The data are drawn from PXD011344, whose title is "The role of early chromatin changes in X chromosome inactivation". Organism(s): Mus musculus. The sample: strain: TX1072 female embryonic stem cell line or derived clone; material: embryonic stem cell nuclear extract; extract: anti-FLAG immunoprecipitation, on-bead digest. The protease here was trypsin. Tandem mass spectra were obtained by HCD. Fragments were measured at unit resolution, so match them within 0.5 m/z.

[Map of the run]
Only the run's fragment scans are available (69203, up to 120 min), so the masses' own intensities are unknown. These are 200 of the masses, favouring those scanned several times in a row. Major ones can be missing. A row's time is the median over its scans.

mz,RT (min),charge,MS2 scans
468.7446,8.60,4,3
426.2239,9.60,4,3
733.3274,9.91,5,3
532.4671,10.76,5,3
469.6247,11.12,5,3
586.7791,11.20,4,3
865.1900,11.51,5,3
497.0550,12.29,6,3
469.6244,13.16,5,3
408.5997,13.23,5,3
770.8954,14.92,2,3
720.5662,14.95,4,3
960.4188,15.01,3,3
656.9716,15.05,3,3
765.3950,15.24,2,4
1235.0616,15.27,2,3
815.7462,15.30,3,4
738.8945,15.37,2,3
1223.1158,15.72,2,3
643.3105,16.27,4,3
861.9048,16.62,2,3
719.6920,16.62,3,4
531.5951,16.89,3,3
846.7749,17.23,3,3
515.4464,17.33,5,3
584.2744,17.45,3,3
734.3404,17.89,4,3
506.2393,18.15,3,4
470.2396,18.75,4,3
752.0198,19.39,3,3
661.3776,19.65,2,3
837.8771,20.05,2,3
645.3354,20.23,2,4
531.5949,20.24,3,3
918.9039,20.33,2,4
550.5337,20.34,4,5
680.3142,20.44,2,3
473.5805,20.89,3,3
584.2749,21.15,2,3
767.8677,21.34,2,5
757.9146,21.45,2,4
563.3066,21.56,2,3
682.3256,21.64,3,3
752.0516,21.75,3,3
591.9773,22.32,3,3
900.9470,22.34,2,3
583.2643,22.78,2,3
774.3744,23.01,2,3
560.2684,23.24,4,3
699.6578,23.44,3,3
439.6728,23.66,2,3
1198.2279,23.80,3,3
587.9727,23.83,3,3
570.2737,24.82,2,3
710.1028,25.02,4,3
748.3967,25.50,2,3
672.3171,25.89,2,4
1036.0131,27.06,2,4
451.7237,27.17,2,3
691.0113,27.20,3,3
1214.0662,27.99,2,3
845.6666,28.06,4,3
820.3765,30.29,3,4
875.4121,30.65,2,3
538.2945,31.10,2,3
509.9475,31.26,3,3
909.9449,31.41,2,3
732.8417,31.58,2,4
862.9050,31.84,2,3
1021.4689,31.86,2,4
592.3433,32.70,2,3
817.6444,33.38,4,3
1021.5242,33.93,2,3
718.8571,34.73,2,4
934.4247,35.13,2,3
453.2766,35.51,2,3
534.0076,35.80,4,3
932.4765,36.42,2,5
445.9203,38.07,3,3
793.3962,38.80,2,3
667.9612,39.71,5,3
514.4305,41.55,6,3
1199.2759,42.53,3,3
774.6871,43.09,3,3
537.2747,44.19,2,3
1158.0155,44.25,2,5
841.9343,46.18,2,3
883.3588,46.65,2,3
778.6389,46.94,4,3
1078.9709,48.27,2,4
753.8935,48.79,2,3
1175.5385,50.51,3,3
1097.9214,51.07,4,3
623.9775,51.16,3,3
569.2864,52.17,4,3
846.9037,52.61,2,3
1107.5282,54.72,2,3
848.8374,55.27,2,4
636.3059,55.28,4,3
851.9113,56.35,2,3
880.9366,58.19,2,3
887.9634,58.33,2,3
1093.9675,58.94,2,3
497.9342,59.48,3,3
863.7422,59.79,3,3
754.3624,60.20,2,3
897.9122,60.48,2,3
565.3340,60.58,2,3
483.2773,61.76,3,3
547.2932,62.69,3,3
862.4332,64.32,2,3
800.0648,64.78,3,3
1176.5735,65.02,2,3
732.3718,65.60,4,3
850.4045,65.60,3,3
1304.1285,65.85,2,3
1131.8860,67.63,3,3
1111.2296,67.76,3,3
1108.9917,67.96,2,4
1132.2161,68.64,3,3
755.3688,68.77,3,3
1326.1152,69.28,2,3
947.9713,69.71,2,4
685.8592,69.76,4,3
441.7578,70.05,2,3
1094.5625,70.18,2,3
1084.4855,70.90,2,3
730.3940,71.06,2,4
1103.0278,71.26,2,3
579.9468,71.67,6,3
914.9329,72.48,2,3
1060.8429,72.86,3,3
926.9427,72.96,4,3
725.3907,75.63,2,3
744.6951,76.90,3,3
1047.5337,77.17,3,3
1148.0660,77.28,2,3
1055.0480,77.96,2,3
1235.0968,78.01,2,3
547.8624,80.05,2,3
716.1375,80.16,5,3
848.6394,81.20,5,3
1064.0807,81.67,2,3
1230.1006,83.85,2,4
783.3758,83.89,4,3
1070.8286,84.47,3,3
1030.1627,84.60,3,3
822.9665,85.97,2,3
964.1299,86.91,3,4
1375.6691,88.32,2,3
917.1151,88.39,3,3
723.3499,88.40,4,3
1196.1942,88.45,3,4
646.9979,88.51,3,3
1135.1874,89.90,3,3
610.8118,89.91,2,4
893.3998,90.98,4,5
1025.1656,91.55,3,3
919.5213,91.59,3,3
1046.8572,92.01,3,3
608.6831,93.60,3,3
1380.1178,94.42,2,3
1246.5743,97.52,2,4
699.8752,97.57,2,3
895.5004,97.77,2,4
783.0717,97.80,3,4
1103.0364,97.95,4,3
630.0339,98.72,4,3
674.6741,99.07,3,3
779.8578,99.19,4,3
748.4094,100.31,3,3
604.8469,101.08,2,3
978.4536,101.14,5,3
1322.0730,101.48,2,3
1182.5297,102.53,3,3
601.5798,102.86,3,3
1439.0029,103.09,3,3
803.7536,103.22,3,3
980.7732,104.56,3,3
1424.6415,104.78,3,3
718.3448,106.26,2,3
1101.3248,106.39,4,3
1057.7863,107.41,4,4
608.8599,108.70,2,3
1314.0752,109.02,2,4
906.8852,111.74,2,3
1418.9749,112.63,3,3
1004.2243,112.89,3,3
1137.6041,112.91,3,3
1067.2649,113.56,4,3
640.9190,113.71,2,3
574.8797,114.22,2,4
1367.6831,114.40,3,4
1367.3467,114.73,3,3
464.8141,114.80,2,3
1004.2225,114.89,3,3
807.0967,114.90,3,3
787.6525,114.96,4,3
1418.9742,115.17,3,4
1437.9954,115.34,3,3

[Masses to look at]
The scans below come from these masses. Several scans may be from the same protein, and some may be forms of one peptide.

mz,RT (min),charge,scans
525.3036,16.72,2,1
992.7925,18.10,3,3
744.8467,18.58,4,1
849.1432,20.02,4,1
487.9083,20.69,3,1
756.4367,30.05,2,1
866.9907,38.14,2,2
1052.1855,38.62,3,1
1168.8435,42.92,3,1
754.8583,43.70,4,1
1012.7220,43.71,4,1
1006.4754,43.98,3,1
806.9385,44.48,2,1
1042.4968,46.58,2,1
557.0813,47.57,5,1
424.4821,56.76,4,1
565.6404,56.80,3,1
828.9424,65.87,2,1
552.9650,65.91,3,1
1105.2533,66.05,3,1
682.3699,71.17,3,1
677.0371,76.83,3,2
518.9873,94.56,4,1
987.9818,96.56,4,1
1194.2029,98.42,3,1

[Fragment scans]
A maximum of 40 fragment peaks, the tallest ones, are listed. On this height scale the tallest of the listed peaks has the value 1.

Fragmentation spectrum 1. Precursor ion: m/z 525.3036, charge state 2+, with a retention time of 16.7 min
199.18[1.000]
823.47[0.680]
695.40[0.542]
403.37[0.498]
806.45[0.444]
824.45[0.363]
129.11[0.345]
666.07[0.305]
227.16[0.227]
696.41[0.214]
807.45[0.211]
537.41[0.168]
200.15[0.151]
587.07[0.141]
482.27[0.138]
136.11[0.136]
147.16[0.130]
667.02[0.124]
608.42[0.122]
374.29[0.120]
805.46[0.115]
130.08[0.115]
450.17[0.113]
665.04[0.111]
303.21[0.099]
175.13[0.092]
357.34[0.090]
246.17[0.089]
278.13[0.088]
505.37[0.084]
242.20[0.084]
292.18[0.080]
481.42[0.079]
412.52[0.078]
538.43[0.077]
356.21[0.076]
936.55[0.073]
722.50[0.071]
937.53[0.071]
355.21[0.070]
Best match: LIQSAYQVK, high, 99%
Peaks accounted for: y1 147.16 | y2 246.17 | y3 374.29 | y4 537.41 | y5 608.42 | y6 695.40 | y7 823.47 | y7 2+ 412.52 | y8 936.55 | b2 227.16 | b3 355.21 | y1-H2O 129.11 | y3-H2O 356.21 | y3-NH3 357.34 | y7-H2O 805.46 | y7-NH3 806.45 | y7-H2O 2+ 403.37 | a2 199.18 | imm Y 136.11 | y4 isotope 538.43 | y6 isotope 696.41 | y7-NH3 isotope 807.45 | y7 isotope 824.45

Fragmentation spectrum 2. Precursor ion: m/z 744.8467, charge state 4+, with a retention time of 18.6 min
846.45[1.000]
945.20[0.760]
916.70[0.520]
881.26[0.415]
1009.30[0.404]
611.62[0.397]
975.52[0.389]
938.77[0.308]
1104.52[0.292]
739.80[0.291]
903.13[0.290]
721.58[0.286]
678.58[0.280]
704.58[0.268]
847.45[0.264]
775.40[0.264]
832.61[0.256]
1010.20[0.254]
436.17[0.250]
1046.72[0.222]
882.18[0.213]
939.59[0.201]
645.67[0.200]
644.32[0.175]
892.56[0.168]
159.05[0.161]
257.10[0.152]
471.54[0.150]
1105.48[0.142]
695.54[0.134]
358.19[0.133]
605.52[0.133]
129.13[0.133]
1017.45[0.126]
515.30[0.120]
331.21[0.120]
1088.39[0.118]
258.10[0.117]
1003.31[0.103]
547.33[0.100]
Best match: APCVSESQSAGAGPANAATQGKEGPYSEPSK, fairly high, 90%
Peaks accounted for: y3 331.21 | y5 547.33 | y13 2+ 704.58 | y15 2+ 775.40 | y16 2+ 832.61 | y18 2+ 916.70 | y18 3+ 611.62 | y19 2+ 945.20 | y21 2+ 1009.30 | b11 1017.45 | y1-H2O 129.13 | y8-H2O 846.45 | y9-H2O 975.52 | y10-NH3 1104.52 | b12 or y23 2+ 1088.39 | y8-H2O isotope 847.45 | y10-NH3 isotope 1105.48

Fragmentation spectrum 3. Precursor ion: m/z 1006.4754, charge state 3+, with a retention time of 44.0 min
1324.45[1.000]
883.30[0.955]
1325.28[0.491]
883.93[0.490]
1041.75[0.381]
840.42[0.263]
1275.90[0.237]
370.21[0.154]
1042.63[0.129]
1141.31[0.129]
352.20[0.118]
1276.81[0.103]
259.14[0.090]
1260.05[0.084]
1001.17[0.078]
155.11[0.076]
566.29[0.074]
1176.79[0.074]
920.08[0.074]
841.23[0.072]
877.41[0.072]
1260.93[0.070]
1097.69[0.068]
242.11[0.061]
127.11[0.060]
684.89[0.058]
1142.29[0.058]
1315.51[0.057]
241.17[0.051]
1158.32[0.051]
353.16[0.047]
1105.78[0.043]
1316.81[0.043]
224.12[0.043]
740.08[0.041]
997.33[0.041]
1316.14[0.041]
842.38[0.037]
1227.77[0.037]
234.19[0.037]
Best match: GPSQPPTAAQPSGPVNMEETRPEGGYFSK via the M+1 peak, very low, 35%
Peaks accounted for: y2 234.19 | y19 2+ 1041.75 | y20 2+ 1105.78 | y21 2+ 1141.31 | y24 2+ 1275.90 | y25 2+ 1324.45 | y25 3+ 883.30 | b2 155.11 | b3 242.11 | b4 370.21 | b3-H2O 224.12 | b4-H2O 352.20 | a2 127.11

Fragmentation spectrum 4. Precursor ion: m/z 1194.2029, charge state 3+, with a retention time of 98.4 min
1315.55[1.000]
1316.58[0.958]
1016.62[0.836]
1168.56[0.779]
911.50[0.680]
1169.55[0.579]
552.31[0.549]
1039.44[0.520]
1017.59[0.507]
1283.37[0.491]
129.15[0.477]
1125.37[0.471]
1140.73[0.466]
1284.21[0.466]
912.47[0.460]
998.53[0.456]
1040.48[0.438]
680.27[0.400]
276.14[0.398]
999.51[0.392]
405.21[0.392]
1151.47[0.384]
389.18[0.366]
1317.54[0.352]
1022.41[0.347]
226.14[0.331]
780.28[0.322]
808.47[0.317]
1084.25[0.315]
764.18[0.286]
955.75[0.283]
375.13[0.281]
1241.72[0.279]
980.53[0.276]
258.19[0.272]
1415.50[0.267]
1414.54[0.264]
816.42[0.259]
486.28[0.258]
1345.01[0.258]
Best match: SLKELDQTTPQYMENMEQVFEQCQQFEEK, fairly high, 90%
Peaks accounted for: y2 276.14 | y3 405.21 | y4 552.31 | y5 680.27 | y6 808.47 | y7 911.50 | y8 1039.44 | y9 1168.56 | y10 1315.55 | y11 1414.54 | y20 2+ 1283.37 | b9 1016.62 | b11 1241.72 | b16 2+ 955.75 | b18 2+ 1084.25 | y1-H2O 129.15 | y2-H2O 258.19 | b9-H2O 998.53 | y7 isotope 912.47 | b9 isotope 1017.59 | y8 isotope 1040.48 | y9 isotope 1169.55 | y10 isotope 1316.58 | y11 isotope 1415.50

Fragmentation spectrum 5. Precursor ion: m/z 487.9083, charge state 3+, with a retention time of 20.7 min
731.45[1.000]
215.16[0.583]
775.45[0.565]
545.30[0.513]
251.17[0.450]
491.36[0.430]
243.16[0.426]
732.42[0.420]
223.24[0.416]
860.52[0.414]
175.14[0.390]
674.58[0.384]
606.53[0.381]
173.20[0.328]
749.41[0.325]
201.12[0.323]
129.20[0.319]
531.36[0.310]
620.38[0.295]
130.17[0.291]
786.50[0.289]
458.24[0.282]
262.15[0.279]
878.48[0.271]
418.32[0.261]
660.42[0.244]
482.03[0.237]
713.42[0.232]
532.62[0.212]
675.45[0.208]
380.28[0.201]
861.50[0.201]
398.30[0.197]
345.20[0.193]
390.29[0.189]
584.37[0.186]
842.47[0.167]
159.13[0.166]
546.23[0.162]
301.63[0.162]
Best match: HLFWEEETKSR, high, 99%
Peaks accounted for: y1 175.14 | y2 262.15 | y3 390.29 | y4 491.36 | y5 620.38 | y6 749.41 | y7 878.48 | y8 2+ 532.62 | y9 2+ 606.53 | b2 251.17 | b3 398.30 | b4 584.37 | b5 713.42 | b6 842.47 | b3-H2O 380.28 | a2 223.24 | parent-H2O 3+ 482.03 | imm W 159.13

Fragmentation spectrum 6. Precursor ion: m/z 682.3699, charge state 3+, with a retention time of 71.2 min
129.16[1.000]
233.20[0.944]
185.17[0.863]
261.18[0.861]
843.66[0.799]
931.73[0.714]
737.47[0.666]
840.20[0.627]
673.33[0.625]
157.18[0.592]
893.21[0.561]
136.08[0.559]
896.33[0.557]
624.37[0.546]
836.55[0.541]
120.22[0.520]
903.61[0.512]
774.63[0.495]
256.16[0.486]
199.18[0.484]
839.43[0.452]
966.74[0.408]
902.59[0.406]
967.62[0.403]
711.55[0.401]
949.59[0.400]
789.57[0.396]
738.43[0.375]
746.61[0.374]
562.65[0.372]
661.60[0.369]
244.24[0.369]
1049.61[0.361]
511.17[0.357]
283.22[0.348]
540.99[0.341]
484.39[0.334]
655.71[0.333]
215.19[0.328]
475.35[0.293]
Best match: FLVHNVKELEVLLM(ox)CNK, high, 99%
Peaks accounted for: y4 511.17 | y5 624.37 | y6 737.47 | y7 836.55 | y14 2+ 843.66 | y16 2+ 949.59 | b8 2+ 484.39 | b9 2+ 540.99 | b12 2+ 711.55 | y1-H2O 129.16 | a2 233.20 | y2 or b2 261.18 | y15 2+ or b15 2+ 893.21 | imm F 120.22 | y6 isotope 738.43

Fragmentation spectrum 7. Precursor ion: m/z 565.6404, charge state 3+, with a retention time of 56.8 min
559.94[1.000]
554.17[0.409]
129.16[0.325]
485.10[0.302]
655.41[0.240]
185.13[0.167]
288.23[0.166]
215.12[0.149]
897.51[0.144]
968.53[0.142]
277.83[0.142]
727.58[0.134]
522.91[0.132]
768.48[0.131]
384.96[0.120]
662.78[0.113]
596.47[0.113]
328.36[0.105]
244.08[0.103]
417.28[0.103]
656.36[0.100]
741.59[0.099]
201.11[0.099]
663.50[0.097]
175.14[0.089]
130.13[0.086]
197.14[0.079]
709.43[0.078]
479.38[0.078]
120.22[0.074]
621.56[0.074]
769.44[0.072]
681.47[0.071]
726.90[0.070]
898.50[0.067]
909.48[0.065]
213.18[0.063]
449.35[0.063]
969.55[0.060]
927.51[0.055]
Best match: ELKDQIAELTHELR, high, 99%
Peaks accounted for: y1 175.14 | y2 288.23 | y3 417.28 | y4 554.17 | y4 2+ 277.83 | y5 655.41 | y5 2+ 328.36 | y6 768.48 | y6 2+ 384.96 | y7 897.51 | y7 2+ 449.35 | y8 968.53 | y11 2+ 662.78 | y12 2+ 726.90 | y13 3+ 522.91 | b8 927.51 | b6-H2O 709.43 | b8-H2O 909.48 | a2 215.12 | y8 2+ or y12 3+ 485.10 | y10-H2O 2+ or b5-H2O 596.47 | parent-H2O 3+ 559.94 | y5 isotope 656.36 | y6 isotope 769.44 | y7 isotope 898.50 | y8 isotope 969.55

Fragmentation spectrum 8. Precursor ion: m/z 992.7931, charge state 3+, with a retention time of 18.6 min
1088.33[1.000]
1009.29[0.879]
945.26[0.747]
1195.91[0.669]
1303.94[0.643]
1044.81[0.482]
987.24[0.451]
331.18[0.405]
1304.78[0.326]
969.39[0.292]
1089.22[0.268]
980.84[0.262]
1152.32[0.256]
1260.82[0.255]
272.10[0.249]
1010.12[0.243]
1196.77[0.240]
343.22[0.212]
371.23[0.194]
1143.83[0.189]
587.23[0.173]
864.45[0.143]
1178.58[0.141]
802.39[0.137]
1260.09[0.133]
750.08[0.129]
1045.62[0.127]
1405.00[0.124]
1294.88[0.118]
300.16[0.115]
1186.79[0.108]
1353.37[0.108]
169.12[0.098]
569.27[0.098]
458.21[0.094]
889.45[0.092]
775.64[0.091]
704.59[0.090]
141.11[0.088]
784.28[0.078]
Same neutral mass as scan 2, at another charge and at about the same time. Recurring here: scan 2's y3, y13 2+, y15 2+, y19 2+ and y21 2+.
Best match: APCVSESQSAGAGPANAATQGKEGPYSEPSK, high, 99%
Peaks accounted for: y3 331.18 | y8 864.45 | y11 1178.58 | y13 2+ 704.59 | y15 2+ 775.64 | y19 2+ 945.26 | y20 2+ 980.84 | y21 2+ 1009.29 | y22 2+ 1044.81 | y24 2+ 1152.32 | y25 2+ 1195.91 | y26 2+ 1260.09 | y27 2+ 1303.94 | y28 2+ 1353.37 | y29 2+ 1405.00 | y30 3+ 969.39 | b2 169.12 | b3 272.10 | b4 371.23 | b5 458.21 | b6 587.23 | b8 802.39 | b9 889.45 | b17 2+ 750.08 | y25-H2O 2+ 1186.79 | b6-H2O 569.27 | b8-H2O 784.28 | a2 141.11 | a4 343.22 | y23 2+ or b12 1088.33

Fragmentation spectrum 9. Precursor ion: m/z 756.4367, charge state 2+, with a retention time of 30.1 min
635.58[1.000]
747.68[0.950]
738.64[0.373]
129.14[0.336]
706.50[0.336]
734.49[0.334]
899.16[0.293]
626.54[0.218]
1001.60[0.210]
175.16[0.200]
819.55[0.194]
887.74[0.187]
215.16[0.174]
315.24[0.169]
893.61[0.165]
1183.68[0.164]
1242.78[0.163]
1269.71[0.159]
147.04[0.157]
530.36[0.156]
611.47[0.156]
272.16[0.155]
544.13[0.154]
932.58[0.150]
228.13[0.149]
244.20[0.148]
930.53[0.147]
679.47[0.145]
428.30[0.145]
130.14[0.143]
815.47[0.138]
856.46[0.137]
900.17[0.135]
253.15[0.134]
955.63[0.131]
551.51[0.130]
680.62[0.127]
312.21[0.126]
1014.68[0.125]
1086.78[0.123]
Best match: LRLQAQSLSSVGPR, high, 99%
Peaks accounted for: y1 175.16 | y2 272.16 | y4 428.30 | y9 930.53 | y10 1001.60 | y12 1242.78 | b11 1183.68 | y3-NH3 312.21 | b2-NH3 253.15 | b8-NH3 893.61 | parent-H2O 2+ 747.68

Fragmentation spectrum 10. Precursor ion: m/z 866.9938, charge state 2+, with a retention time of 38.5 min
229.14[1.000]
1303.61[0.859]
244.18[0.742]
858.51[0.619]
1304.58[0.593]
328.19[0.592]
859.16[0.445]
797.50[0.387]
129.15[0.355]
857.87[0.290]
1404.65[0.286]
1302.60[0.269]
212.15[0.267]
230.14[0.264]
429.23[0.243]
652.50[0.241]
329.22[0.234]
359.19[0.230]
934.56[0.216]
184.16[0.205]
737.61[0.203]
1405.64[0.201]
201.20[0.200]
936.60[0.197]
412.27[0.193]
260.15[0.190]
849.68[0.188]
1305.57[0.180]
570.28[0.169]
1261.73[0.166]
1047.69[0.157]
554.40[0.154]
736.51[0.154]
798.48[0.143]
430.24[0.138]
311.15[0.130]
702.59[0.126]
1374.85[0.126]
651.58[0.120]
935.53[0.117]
Best match: QMVIDVLHPGKATVPK, fairly high, 90%
Peaks accounted for: y2 244.18 | y8 797.50 | y9 934.56 | y10 1047.69 | y12 1261.73 | y13 1374.85 | y14 2+ 737.61 | b2 260.15 | b3 359.19 | b8 936.60 | y1-H2O 129.15 | b5-NH3 570.28 | parent-H2O 2+ 857.87 | y8 isotope 798.48 | y9 isotope 935.53

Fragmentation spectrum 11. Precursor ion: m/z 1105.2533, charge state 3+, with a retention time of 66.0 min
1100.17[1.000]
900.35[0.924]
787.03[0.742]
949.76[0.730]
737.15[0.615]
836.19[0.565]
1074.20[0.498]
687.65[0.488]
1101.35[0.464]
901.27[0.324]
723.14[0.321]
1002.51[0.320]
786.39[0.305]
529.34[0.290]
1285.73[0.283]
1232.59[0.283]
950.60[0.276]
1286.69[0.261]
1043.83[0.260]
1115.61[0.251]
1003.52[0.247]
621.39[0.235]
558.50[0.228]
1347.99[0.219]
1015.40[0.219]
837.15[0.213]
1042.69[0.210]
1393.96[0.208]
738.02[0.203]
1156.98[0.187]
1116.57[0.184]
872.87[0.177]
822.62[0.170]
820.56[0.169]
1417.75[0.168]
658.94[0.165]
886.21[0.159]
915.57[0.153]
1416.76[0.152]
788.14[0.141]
Best match: IRHVDAHATLSDGVVVQVMGLLSNSGQPERK, fairly high, 90%
Peaks accounted for: y4 529.34 | y8 915.57 | y9 1002.51 | y10 1115.61 | y10 2+ 558.50 | y12 1285.73 | y13 1416.76 | y15 2+ 822.62 | b5 621.39 | b12 2+ 658.94 | b13 2+ 687.65 | b14 2+ 737.15 | b15 2+ 786.39 | b16 2+ 836.19 | b17 2+ 900.35 | b18 2+ 949.76 | b19 2+ 1015.40 | b20 2+ 1043.83 | b21 2+ 1100.17 | b22 2+ or y22 2+ 1156.98 | y9 isotope 1003.52 | y10 isotope 1116.57 | y12 isotope 1286.69 | y13 isotope 1417.75

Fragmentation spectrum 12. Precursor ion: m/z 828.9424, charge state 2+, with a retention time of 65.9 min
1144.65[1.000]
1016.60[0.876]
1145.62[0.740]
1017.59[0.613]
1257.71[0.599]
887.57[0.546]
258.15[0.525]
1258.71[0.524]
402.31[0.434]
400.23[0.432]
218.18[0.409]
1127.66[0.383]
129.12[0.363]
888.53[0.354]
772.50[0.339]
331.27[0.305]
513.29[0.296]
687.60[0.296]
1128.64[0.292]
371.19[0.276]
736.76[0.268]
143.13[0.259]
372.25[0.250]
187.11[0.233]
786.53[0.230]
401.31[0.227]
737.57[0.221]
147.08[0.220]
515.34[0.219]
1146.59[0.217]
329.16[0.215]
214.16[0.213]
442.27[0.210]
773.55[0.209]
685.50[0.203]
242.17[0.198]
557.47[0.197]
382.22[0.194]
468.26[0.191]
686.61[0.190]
Best match: AAAGELQEDSGLLALAK, high, 99%
Peaks accounted for: y1 147.08 | y2 218.18 | y3 331.27 | y4 402.31 | y5 515.34 | y7 685.50 | y8 772.50 | y9 887.57 | y10 1016.60 | y11 1144.65 | y12 1257.71 | b2 143.13 | b3 214.16 | b5 400.23 | b6 513.29 | y1-H2O 129.12 | y11-NH3 1127.66 | b5-H2O 382.22 | y8 isotope 773.55 | y9 isotope 888.53 | y10 isotope 1017.59 | y11-NH3 isotope 1128.64 | y11 isotope 1145.62 | y12 isotope 1258.71

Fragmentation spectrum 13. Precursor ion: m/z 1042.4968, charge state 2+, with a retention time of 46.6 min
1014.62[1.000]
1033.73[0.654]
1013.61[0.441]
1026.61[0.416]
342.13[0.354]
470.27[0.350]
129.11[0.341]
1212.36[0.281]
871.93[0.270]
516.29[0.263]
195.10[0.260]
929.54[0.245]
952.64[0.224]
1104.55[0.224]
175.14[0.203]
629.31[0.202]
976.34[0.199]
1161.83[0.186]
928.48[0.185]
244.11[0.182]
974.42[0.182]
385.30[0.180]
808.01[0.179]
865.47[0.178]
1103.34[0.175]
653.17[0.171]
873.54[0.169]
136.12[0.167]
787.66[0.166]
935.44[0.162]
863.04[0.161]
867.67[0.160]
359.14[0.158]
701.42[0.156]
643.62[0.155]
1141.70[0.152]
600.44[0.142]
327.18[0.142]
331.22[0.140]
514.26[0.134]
Best match: GHFQPLENQSECLSPELR, fairly high, 90%
Peaks accounted for: y1 175.14 | y4 514.26 | y14 2+ 808.01 | y15 2+ 871.93 | b2 195.10 | b3 342.13 | b4 470.27 | y8-H2O 928.48 | y8-NH3 929.54 | y11-H2O 2+ 629.31 | y15-H2O 2+ 863.04 | parent-H2O 2+ 1033.73

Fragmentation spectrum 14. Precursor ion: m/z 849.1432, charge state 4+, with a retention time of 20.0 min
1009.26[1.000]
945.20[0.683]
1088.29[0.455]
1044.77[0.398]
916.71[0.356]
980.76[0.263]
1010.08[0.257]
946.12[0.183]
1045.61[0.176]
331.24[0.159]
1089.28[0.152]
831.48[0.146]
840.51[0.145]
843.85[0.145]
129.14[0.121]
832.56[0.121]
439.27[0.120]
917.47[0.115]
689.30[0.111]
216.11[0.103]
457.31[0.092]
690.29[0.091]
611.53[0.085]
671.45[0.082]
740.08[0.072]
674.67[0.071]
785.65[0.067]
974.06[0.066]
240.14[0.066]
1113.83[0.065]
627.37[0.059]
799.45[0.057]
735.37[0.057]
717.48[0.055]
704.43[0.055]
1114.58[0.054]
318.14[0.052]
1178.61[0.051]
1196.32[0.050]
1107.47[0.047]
Best match: EQKAPC(diox)VSESQSAGAGPANAATQGKEGPYSEPSK, very low, 35%
Peaks accounted for: y3 331.24 | y11 1178.61 | y13 2+ 704.43 | y14 2+ 740.08 | y18 2+ 916.71 | y18 3+ 611.53 | y19 2+ 945.20 | y20 2+ 980.76 | y21 2+ 1009.26 | y23 2+ 1088.29 | y26 3+ 840.51 | b4 457.31 | b6 689.30 | y1-H2O 129.14 | y2-H2O 216.11 | b2-H2O 240.14 | b4-H2O 439.27 | b6-H2O 671.45 | y22 2+ or b22 2+ 1044.77

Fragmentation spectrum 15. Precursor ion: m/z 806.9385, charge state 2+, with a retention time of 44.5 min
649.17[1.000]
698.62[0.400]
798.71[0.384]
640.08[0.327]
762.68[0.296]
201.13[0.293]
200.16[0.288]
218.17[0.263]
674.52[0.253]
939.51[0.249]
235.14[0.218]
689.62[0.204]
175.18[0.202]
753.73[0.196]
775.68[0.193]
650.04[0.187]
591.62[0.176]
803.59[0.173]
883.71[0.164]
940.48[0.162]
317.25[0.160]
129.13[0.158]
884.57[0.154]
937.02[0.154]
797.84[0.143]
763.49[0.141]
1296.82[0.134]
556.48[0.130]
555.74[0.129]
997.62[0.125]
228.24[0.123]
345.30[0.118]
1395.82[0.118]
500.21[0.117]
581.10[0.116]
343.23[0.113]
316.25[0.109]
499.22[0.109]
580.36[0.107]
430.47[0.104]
Best match: HPKTPLPPELADVQA, high, 99%
Peaks accounted for: y2 218.17 | y3 317.25 | y9 939.51 | b2 235.14 | b6 674.52 | b9 997.62 | b11 2+ 591.62 | b12 1296.82 | b12 2+ 649.17 | b13 1395.82 | b13 2+ 698.62 | b14 2+ 762.68 | y2-H2O 200.16 | y2-NH3 201.13 | b3-H2O 345.30 | b12-H2O 2+ 640.08 | parent-H2O 2+ 797.84 | y9 isotope 940.48

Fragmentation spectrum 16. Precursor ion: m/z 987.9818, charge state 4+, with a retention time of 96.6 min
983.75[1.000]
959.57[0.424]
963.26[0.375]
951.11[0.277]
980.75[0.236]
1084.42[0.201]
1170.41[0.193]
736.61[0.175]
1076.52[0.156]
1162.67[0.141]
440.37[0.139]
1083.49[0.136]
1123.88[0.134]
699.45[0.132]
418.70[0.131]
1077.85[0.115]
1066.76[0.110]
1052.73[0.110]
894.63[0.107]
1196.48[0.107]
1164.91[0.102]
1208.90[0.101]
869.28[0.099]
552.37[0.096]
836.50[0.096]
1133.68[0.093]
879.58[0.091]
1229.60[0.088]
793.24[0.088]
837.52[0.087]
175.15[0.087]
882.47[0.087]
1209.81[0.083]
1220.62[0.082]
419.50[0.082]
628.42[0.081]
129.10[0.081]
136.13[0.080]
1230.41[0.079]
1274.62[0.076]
Best match: LRGLPWSCSIEDVQNFLSDCTIHDGVAGVHFIYTR, fairly high, 90%
Peaks accounted for: y1 175.15 | y4 552.37 | y5 699.45 | y6 836.50 | y6 2+ 418.70 | y10 1162.67 | y13 2+ 736.61 | y19 2+ 1052.73 | y29 3+ 1076.52 | b4 440.37 | b26 3+ 963.26 | b30 3+ 1084.42 | b14 2+ or y14 2+ 793.24 | parent-H2O 4+ 983.75 | imm Y 136.13

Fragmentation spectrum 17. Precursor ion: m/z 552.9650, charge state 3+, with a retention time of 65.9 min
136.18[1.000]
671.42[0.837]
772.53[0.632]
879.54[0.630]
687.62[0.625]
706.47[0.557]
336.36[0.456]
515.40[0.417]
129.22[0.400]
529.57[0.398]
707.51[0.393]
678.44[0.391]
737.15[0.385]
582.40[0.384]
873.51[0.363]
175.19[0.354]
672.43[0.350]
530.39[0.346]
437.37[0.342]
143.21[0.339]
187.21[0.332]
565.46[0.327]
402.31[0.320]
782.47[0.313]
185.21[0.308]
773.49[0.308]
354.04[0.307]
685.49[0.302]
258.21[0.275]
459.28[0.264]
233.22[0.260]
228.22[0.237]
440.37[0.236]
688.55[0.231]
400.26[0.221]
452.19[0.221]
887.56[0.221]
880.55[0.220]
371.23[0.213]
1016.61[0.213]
Same neutral mass as scan 12, at another charge and at about the same time. Shared peaks include that scan's b2, b5, y4, y5, y7, y8, y9 and y10.
Best match: AAAGELQEDSGLLALAK, fairly high, 90%
Peaks accounted for: y4 402.31 | y5 515.40 | y5 2+ 258.21 | y7 685.49 | y8 772.53 | y9 887.56 | y10 1016.61 | b2 143.21 | b5 400.26 | y1-H2O 129.22 | y8 isotope 773.49

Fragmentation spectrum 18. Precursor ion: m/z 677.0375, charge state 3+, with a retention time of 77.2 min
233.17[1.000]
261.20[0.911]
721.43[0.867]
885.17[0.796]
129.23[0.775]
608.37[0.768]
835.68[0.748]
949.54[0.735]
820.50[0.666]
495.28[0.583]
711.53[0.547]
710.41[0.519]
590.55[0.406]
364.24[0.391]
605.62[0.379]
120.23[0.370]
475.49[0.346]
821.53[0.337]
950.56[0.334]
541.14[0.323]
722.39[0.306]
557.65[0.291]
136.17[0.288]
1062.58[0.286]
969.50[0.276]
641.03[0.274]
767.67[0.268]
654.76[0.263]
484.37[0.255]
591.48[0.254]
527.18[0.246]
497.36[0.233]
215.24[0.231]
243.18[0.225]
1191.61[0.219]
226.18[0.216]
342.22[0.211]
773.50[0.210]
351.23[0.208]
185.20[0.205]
Compared with scan 6, this peptide measures about 16.00 Da lighter. The peaks in common include that scan's b8 2+, b9 2+ and b12 2+. Moved by the same mass, divided by the ion's charge: that scan's y4 to 495.28, y5 to 608.37, y6 to 721.43, y7 to 820.50, y14 2+ to 835.68.
Best match: FLVHNVKELEVLLMCNK, high, 99%
Peaks accounted for: y3 364.24 | y4 495.28 | y5 608.37 | y6 721.43 | y7 820.50 | y8 949.54 | y8 2+ 475.49 | y9 1062.58 | y10 1191.61 | y14 2+ 835.68 | y14 3+ 557.65 | b4 497.36 | b6 710.41 | b8 2+ 484.37 | b9 2+ 541.14 | b10 2+ 605.62 | b11 2+ 654.76 | b12 2+ 711.53 | y1-H2O 129.23 | b3-H2O 342.22 | a2 233.17 | b2-H2O or y2-H2O 243.18 | y2 or b2 261.20 | y15 3+ or b15 3+ 590.55 | y15 2+ or b15 2+ 885.17 | imm F 120.23 | y6 isotope 722.39 | y7 isotope 821.53 | y8 isotope 950.56

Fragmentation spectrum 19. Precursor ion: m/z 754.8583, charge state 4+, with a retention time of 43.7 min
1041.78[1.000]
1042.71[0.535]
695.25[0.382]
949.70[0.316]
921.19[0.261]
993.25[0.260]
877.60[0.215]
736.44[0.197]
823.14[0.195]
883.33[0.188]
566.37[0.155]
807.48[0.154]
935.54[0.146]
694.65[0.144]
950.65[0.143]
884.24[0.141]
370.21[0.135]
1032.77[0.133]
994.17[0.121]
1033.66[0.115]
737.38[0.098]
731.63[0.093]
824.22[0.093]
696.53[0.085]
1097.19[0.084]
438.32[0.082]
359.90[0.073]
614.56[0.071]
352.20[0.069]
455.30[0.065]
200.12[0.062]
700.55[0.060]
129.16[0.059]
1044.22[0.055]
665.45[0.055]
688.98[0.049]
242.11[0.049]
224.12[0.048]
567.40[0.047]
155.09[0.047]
Best match: GPSQPPTAAQPSGPVNMEETRPEGGYFSK, fairly high, 90%
Peaks accounted for: y12 2+ 700.55 | y14 2+ 823.14 | y16 2+ 921.19 | y16 3+ 614.56 | y17 2+ 949.70 | y18 2+ 993.25 | y19 2+ 1041.78 | y25 3+ 883.33 | b2 155.09 | b3 242.11 | b4 370.21 | b7 665.45 | b8 736.44 | b9 807.48 | b10 935.54 | y1-H2O 129.16 | b3-H2O 224.12 | b4-H2O 352.20 | y19-H2O 2+ or b11 1032.77 | b8 isotope 737.38

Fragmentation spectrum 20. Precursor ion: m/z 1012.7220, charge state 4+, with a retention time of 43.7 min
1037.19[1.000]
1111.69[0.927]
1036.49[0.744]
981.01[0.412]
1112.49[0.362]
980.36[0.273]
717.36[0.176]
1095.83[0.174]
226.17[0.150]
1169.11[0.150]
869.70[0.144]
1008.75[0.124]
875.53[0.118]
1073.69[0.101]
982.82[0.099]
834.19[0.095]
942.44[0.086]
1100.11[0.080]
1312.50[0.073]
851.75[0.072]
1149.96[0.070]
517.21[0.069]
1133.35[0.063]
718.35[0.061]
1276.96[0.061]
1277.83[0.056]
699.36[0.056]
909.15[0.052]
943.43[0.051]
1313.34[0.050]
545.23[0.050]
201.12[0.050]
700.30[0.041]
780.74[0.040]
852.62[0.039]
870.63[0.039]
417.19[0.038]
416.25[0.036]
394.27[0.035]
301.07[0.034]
Best match: AETDQGDPQPAPCDAPAGHPEPEPPARAPTASADSELNLK, fairly high, 90%
Peaks accounted for: y17 2+ 869.70 | y19 2+ 982.82 | y21 2+ 1095.83 | y25 2+ 1276.96 | y25 3+ 851.75 | y26 2+ 1312.50 | y26 3+ 875.53 | y29 3+ 980.36 | y31 3+ 1036.49 | y33 3+ 1111.69 | b2 201.12 | b4 417.19 | b5 545.23 | b7 717.36 | b9 942.44 | b7-H2O 699.36 | a5 517.21 | b7 isotope 718.35 | b9 isotope 943.43

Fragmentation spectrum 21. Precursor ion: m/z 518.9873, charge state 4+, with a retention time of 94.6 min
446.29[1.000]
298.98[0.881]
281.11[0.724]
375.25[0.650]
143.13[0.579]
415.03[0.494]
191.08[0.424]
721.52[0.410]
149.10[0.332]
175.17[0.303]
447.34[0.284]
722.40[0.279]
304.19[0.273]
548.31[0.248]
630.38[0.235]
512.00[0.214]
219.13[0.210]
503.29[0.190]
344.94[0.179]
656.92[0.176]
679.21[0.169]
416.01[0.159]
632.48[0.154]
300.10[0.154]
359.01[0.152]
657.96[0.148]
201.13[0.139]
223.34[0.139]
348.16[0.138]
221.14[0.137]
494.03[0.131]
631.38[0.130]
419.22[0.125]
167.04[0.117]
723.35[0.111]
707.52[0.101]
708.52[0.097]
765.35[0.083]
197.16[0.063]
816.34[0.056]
Best match: CPCAQKICPDPGSDPEGSLR, fairly high, 90%
Peaks accounted for: y1 175.17 | b2 201.13 | b3 304.19 | b5 503.29 | b4 or y3 375.25

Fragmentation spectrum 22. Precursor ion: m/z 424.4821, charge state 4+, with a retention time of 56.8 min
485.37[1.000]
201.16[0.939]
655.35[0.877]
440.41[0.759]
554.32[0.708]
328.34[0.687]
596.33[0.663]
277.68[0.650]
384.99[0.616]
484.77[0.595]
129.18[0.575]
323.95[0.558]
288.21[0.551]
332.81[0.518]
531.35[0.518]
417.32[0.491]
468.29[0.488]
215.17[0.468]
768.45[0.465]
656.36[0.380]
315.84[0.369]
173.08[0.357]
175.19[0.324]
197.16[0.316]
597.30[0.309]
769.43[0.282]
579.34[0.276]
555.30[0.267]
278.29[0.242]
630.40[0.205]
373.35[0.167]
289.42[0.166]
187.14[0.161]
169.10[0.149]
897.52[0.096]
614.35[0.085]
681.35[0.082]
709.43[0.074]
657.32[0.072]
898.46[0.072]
The same neutral mass as scan 7, in a different charge state and at about the same time. Recurring here: that scan's y2, y3, y4, y4 2+, y5, y5 2+, y6 and y7.
Best match: ELKDQIAELTHELR, high, 99%
Peaks accounted for: y1 175.19 | y2 288.21 | y3 417.32 | y4 554.32 | y4 2+ 277.68 | y5 655.35 | y5 2+ 328.34 | y6 768.45 | y7 897.52 | y8 2+ 484.77 | b5 614.35 | b4-H2O 468.29 | b6-H2O 709.43 | a2 215.17 | b5-H2O or y10-H2O 2+ 596.33 | y4 isotope 555.30 | y5 isotope 656.36 | y6 isotope 769.43

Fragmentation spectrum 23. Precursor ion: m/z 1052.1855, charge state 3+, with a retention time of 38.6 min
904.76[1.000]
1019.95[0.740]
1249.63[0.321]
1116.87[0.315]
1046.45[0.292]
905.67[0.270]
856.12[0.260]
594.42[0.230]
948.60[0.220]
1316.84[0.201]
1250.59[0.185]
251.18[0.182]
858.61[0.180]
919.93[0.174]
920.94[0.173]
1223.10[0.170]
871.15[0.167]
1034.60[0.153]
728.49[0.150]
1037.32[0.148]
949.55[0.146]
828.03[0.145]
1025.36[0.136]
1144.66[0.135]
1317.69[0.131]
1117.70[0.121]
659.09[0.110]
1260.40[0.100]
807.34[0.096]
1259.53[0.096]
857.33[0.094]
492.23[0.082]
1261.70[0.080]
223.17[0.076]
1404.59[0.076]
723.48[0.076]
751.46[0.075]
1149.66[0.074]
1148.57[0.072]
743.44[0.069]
Best match: HLEELEEKSAT(ph)PPPAEPASLPQEPPKPR, low, 55% / HLEELEEKS(ph)ATPPPAEPASLPQEPPKPR, very low, 35%
These differ only in where the modification sits.
Peaks accounted for, taking the likeliest candidate: y5 594.42 | y8 948.60 | y12 1316.84 | y12 2+ 659.09 | y15 2+ 807.34 | y16 2+ 856.12 | y17 2+ 904.76 | b2 251.18 | b6 751.46 | y20-H3PO4 2+ 1025.36 | b10-NH3 1149.66 | b11-H3PO4 1249.63 | b16-H3PO4 2+ 871.15 | a2 223.17 | b16 2+ or b17-H3PO4 2+ 919.93 | parent-H3PO4 3+ 1019.95 | parent-H2O 3+ 1046.45 | y8 isotope 949.55 | b11-H3PO4 isotope 1250.59 | y12 isotope 1317.69

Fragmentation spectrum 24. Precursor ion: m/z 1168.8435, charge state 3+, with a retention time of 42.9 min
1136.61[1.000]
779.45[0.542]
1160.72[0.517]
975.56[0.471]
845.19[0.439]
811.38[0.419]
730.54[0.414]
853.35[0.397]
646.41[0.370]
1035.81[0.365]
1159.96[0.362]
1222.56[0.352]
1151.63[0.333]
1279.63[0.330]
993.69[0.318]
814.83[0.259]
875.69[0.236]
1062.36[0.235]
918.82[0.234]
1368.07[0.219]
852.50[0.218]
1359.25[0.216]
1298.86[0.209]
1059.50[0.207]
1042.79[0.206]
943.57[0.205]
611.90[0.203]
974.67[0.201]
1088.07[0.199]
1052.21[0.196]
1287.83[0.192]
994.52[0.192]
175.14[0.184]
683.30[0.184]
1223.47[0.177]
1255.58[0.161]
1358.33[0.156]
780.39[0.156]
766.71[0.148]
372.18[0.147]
Best match: ANGHSTDQPQDLLGNSLQAPAS(ph)PSSSTSSHCSSR, medium, 80%
Peaks accounted for: y1 175.14 | y12 1222.56 | y12 2+ 611.90 | y15 2+ 779.45 | y16 2+ 814.83 | y20 2+ 1035.81 | y30 3+ 1042.79 | b7 683.30 | b8 811.38 | b11 1151.63 | b19 2+ 974.67 | y13-H3PO4 2+ 646.41 | y15-H3PO4 2+ 730.54 | y26-H3PO4 2+ or y25 2+ 1298.86 | parent-H3PO4 3+ 1136.61 | y12 isotope 1223.47

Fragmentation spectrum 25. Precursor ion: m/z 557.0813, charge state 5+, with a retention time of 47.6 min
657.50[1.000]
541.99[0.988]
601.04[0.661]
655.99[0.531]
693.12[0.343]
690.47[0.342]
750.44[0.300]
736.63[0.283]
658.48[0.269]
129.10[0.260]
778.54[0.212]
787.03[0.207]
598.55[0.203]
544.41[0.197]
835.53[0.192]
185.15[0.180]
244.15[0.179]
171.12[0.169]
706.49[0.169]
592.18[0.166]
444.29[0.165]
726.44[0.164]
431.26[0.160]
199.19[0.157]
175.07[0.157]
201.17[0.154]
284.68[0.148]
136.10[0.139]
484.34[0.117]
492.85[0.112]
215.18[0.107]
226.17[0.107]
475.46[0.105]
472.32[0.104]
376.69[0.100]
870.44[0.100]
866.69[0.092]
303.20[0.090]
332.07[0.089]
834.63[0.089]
Best match: LRDTEHSQDLDSALLRLEEEQQR, high, 99%
Peaks accounted for: y1 175.07 | y2 303.20 | y3 431.26 | y8 2+ 544.41 | y9 2+ 601.04 | y10 2+ 657.50 | y11 2+ 693.12 | y12 2+ 736.63 | b6 2+ 376.69 | b9 2+ 541.99 | b10 2+ 598.55 | b11 2+ 655.99 | b12-H2O 2+ 690.47

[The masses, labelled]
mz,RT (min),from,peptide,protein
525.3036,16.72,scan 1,LIQSAYQVK,Evi5
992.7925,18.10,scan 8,APCVSESQSAGAGPANAATQGKEGPYSEPSK,Pakap
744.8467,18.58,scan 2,APCVSESQSAGAGPANAATQGKEGPYSEPSK,Pakap
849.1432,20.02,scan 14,EQKAPC(diox)VSESQSAGAGPANAATQGKEGPYSEPSK (only a guess),"Pakap, if the peptide is right"
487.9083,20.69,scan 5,HLFWEEETKSR,Ltv1
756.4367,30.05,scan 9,LRLQAQSLSSVGPR,Sart1
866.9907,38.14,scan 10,QMVIDVLHPGKATVPK,Rps24
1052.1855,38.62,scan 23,HLEELEEKSAT(ph)PPPAEPASLPQEPPKPR (site uncertain),a variant or close relative of G3bp2
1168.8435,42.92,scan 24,ANGHSTDQPQDLLGNSLQAPAS(ph)PSSSTSSHCSSR (uncertain),"Pakap, if the peptide is right"
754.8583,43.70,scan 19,GPSQPPTAAQPSGPVNMEETRPEGGYFSK,Pakap
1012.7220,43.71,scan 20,AETDQGDPQPAPCDAPAGHPEPEPPARAPTASADSELNLK,Efhd1
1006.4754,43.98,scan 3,GPSQPPTAAQPSGPVNMEETRPEGGYFSK via the M+1 peak (only a guess),"Pakap, if the peptide is right"
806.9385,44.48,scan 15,HPKTPLPPELADVQA,Znf706
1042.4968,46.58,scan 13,GHFQPLENQSECLSPELR,Znf655
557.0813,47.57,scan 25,LRDTEHSQDLDSALLRLEEEQQR,Crocc
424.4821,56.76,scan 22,ELKDQIAELTHELR,Evi5
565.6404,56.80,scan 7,ELKDQIAELTHELR,Evi5
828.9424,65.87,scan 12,AAAGELQEDSGLLALAK,Efhd1
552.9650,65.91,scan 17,AAAGELQEDSGLLALAK,Efhd1
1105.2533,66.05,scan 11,IRHVDAHATLSDGVVVQVMGLLSNSGQPERK,G3bp2
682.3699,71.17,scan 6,FLVHNVKELEVLLM(ox)CNK,Rpl32
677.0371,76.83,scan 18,FLVHNVKELEVLLMCNK,Rpl32
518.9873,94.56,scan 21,CPCAQKICPDPGSDPEGSLR,Gtf3c1
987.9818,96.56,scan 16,LRGLPWSCSIEDVQNFLSDCTIHDGVAGVHFIYTR,Hnrnpf
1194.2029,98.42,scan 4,SLKELDQTTPQYMENMEQVFEQCQQFEEK,Pacsin2

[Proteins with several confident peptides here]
- Scans 1, 7 and 22: 2 peptides of Ecotropic viral integration site 5 protein (Evi5, P97366). These scans cover residues 394-402 and 695-708 of its 809 residues.
- Scans 2, 8 and 19: 2 peptides of PALM2-AKAP2 fusion protein (Pakap, O54931). These scans cover residues 610-640 and 871-899 of its 1089 residues. Scans 3, 14 and 24 may belong here too.
- Scans 11 and 23: 2 peptides of Ras GTPase-activating protein-binding protein 2 (G3bp2, P97379) or of its close relatives.
- Scans 12, 17 and 20: 2 peptides of EF-hand domain-containing protein D1 (Efhd1, Q9D4J1). These scans cover residues 20-59 and 159-175 of its 240 residues.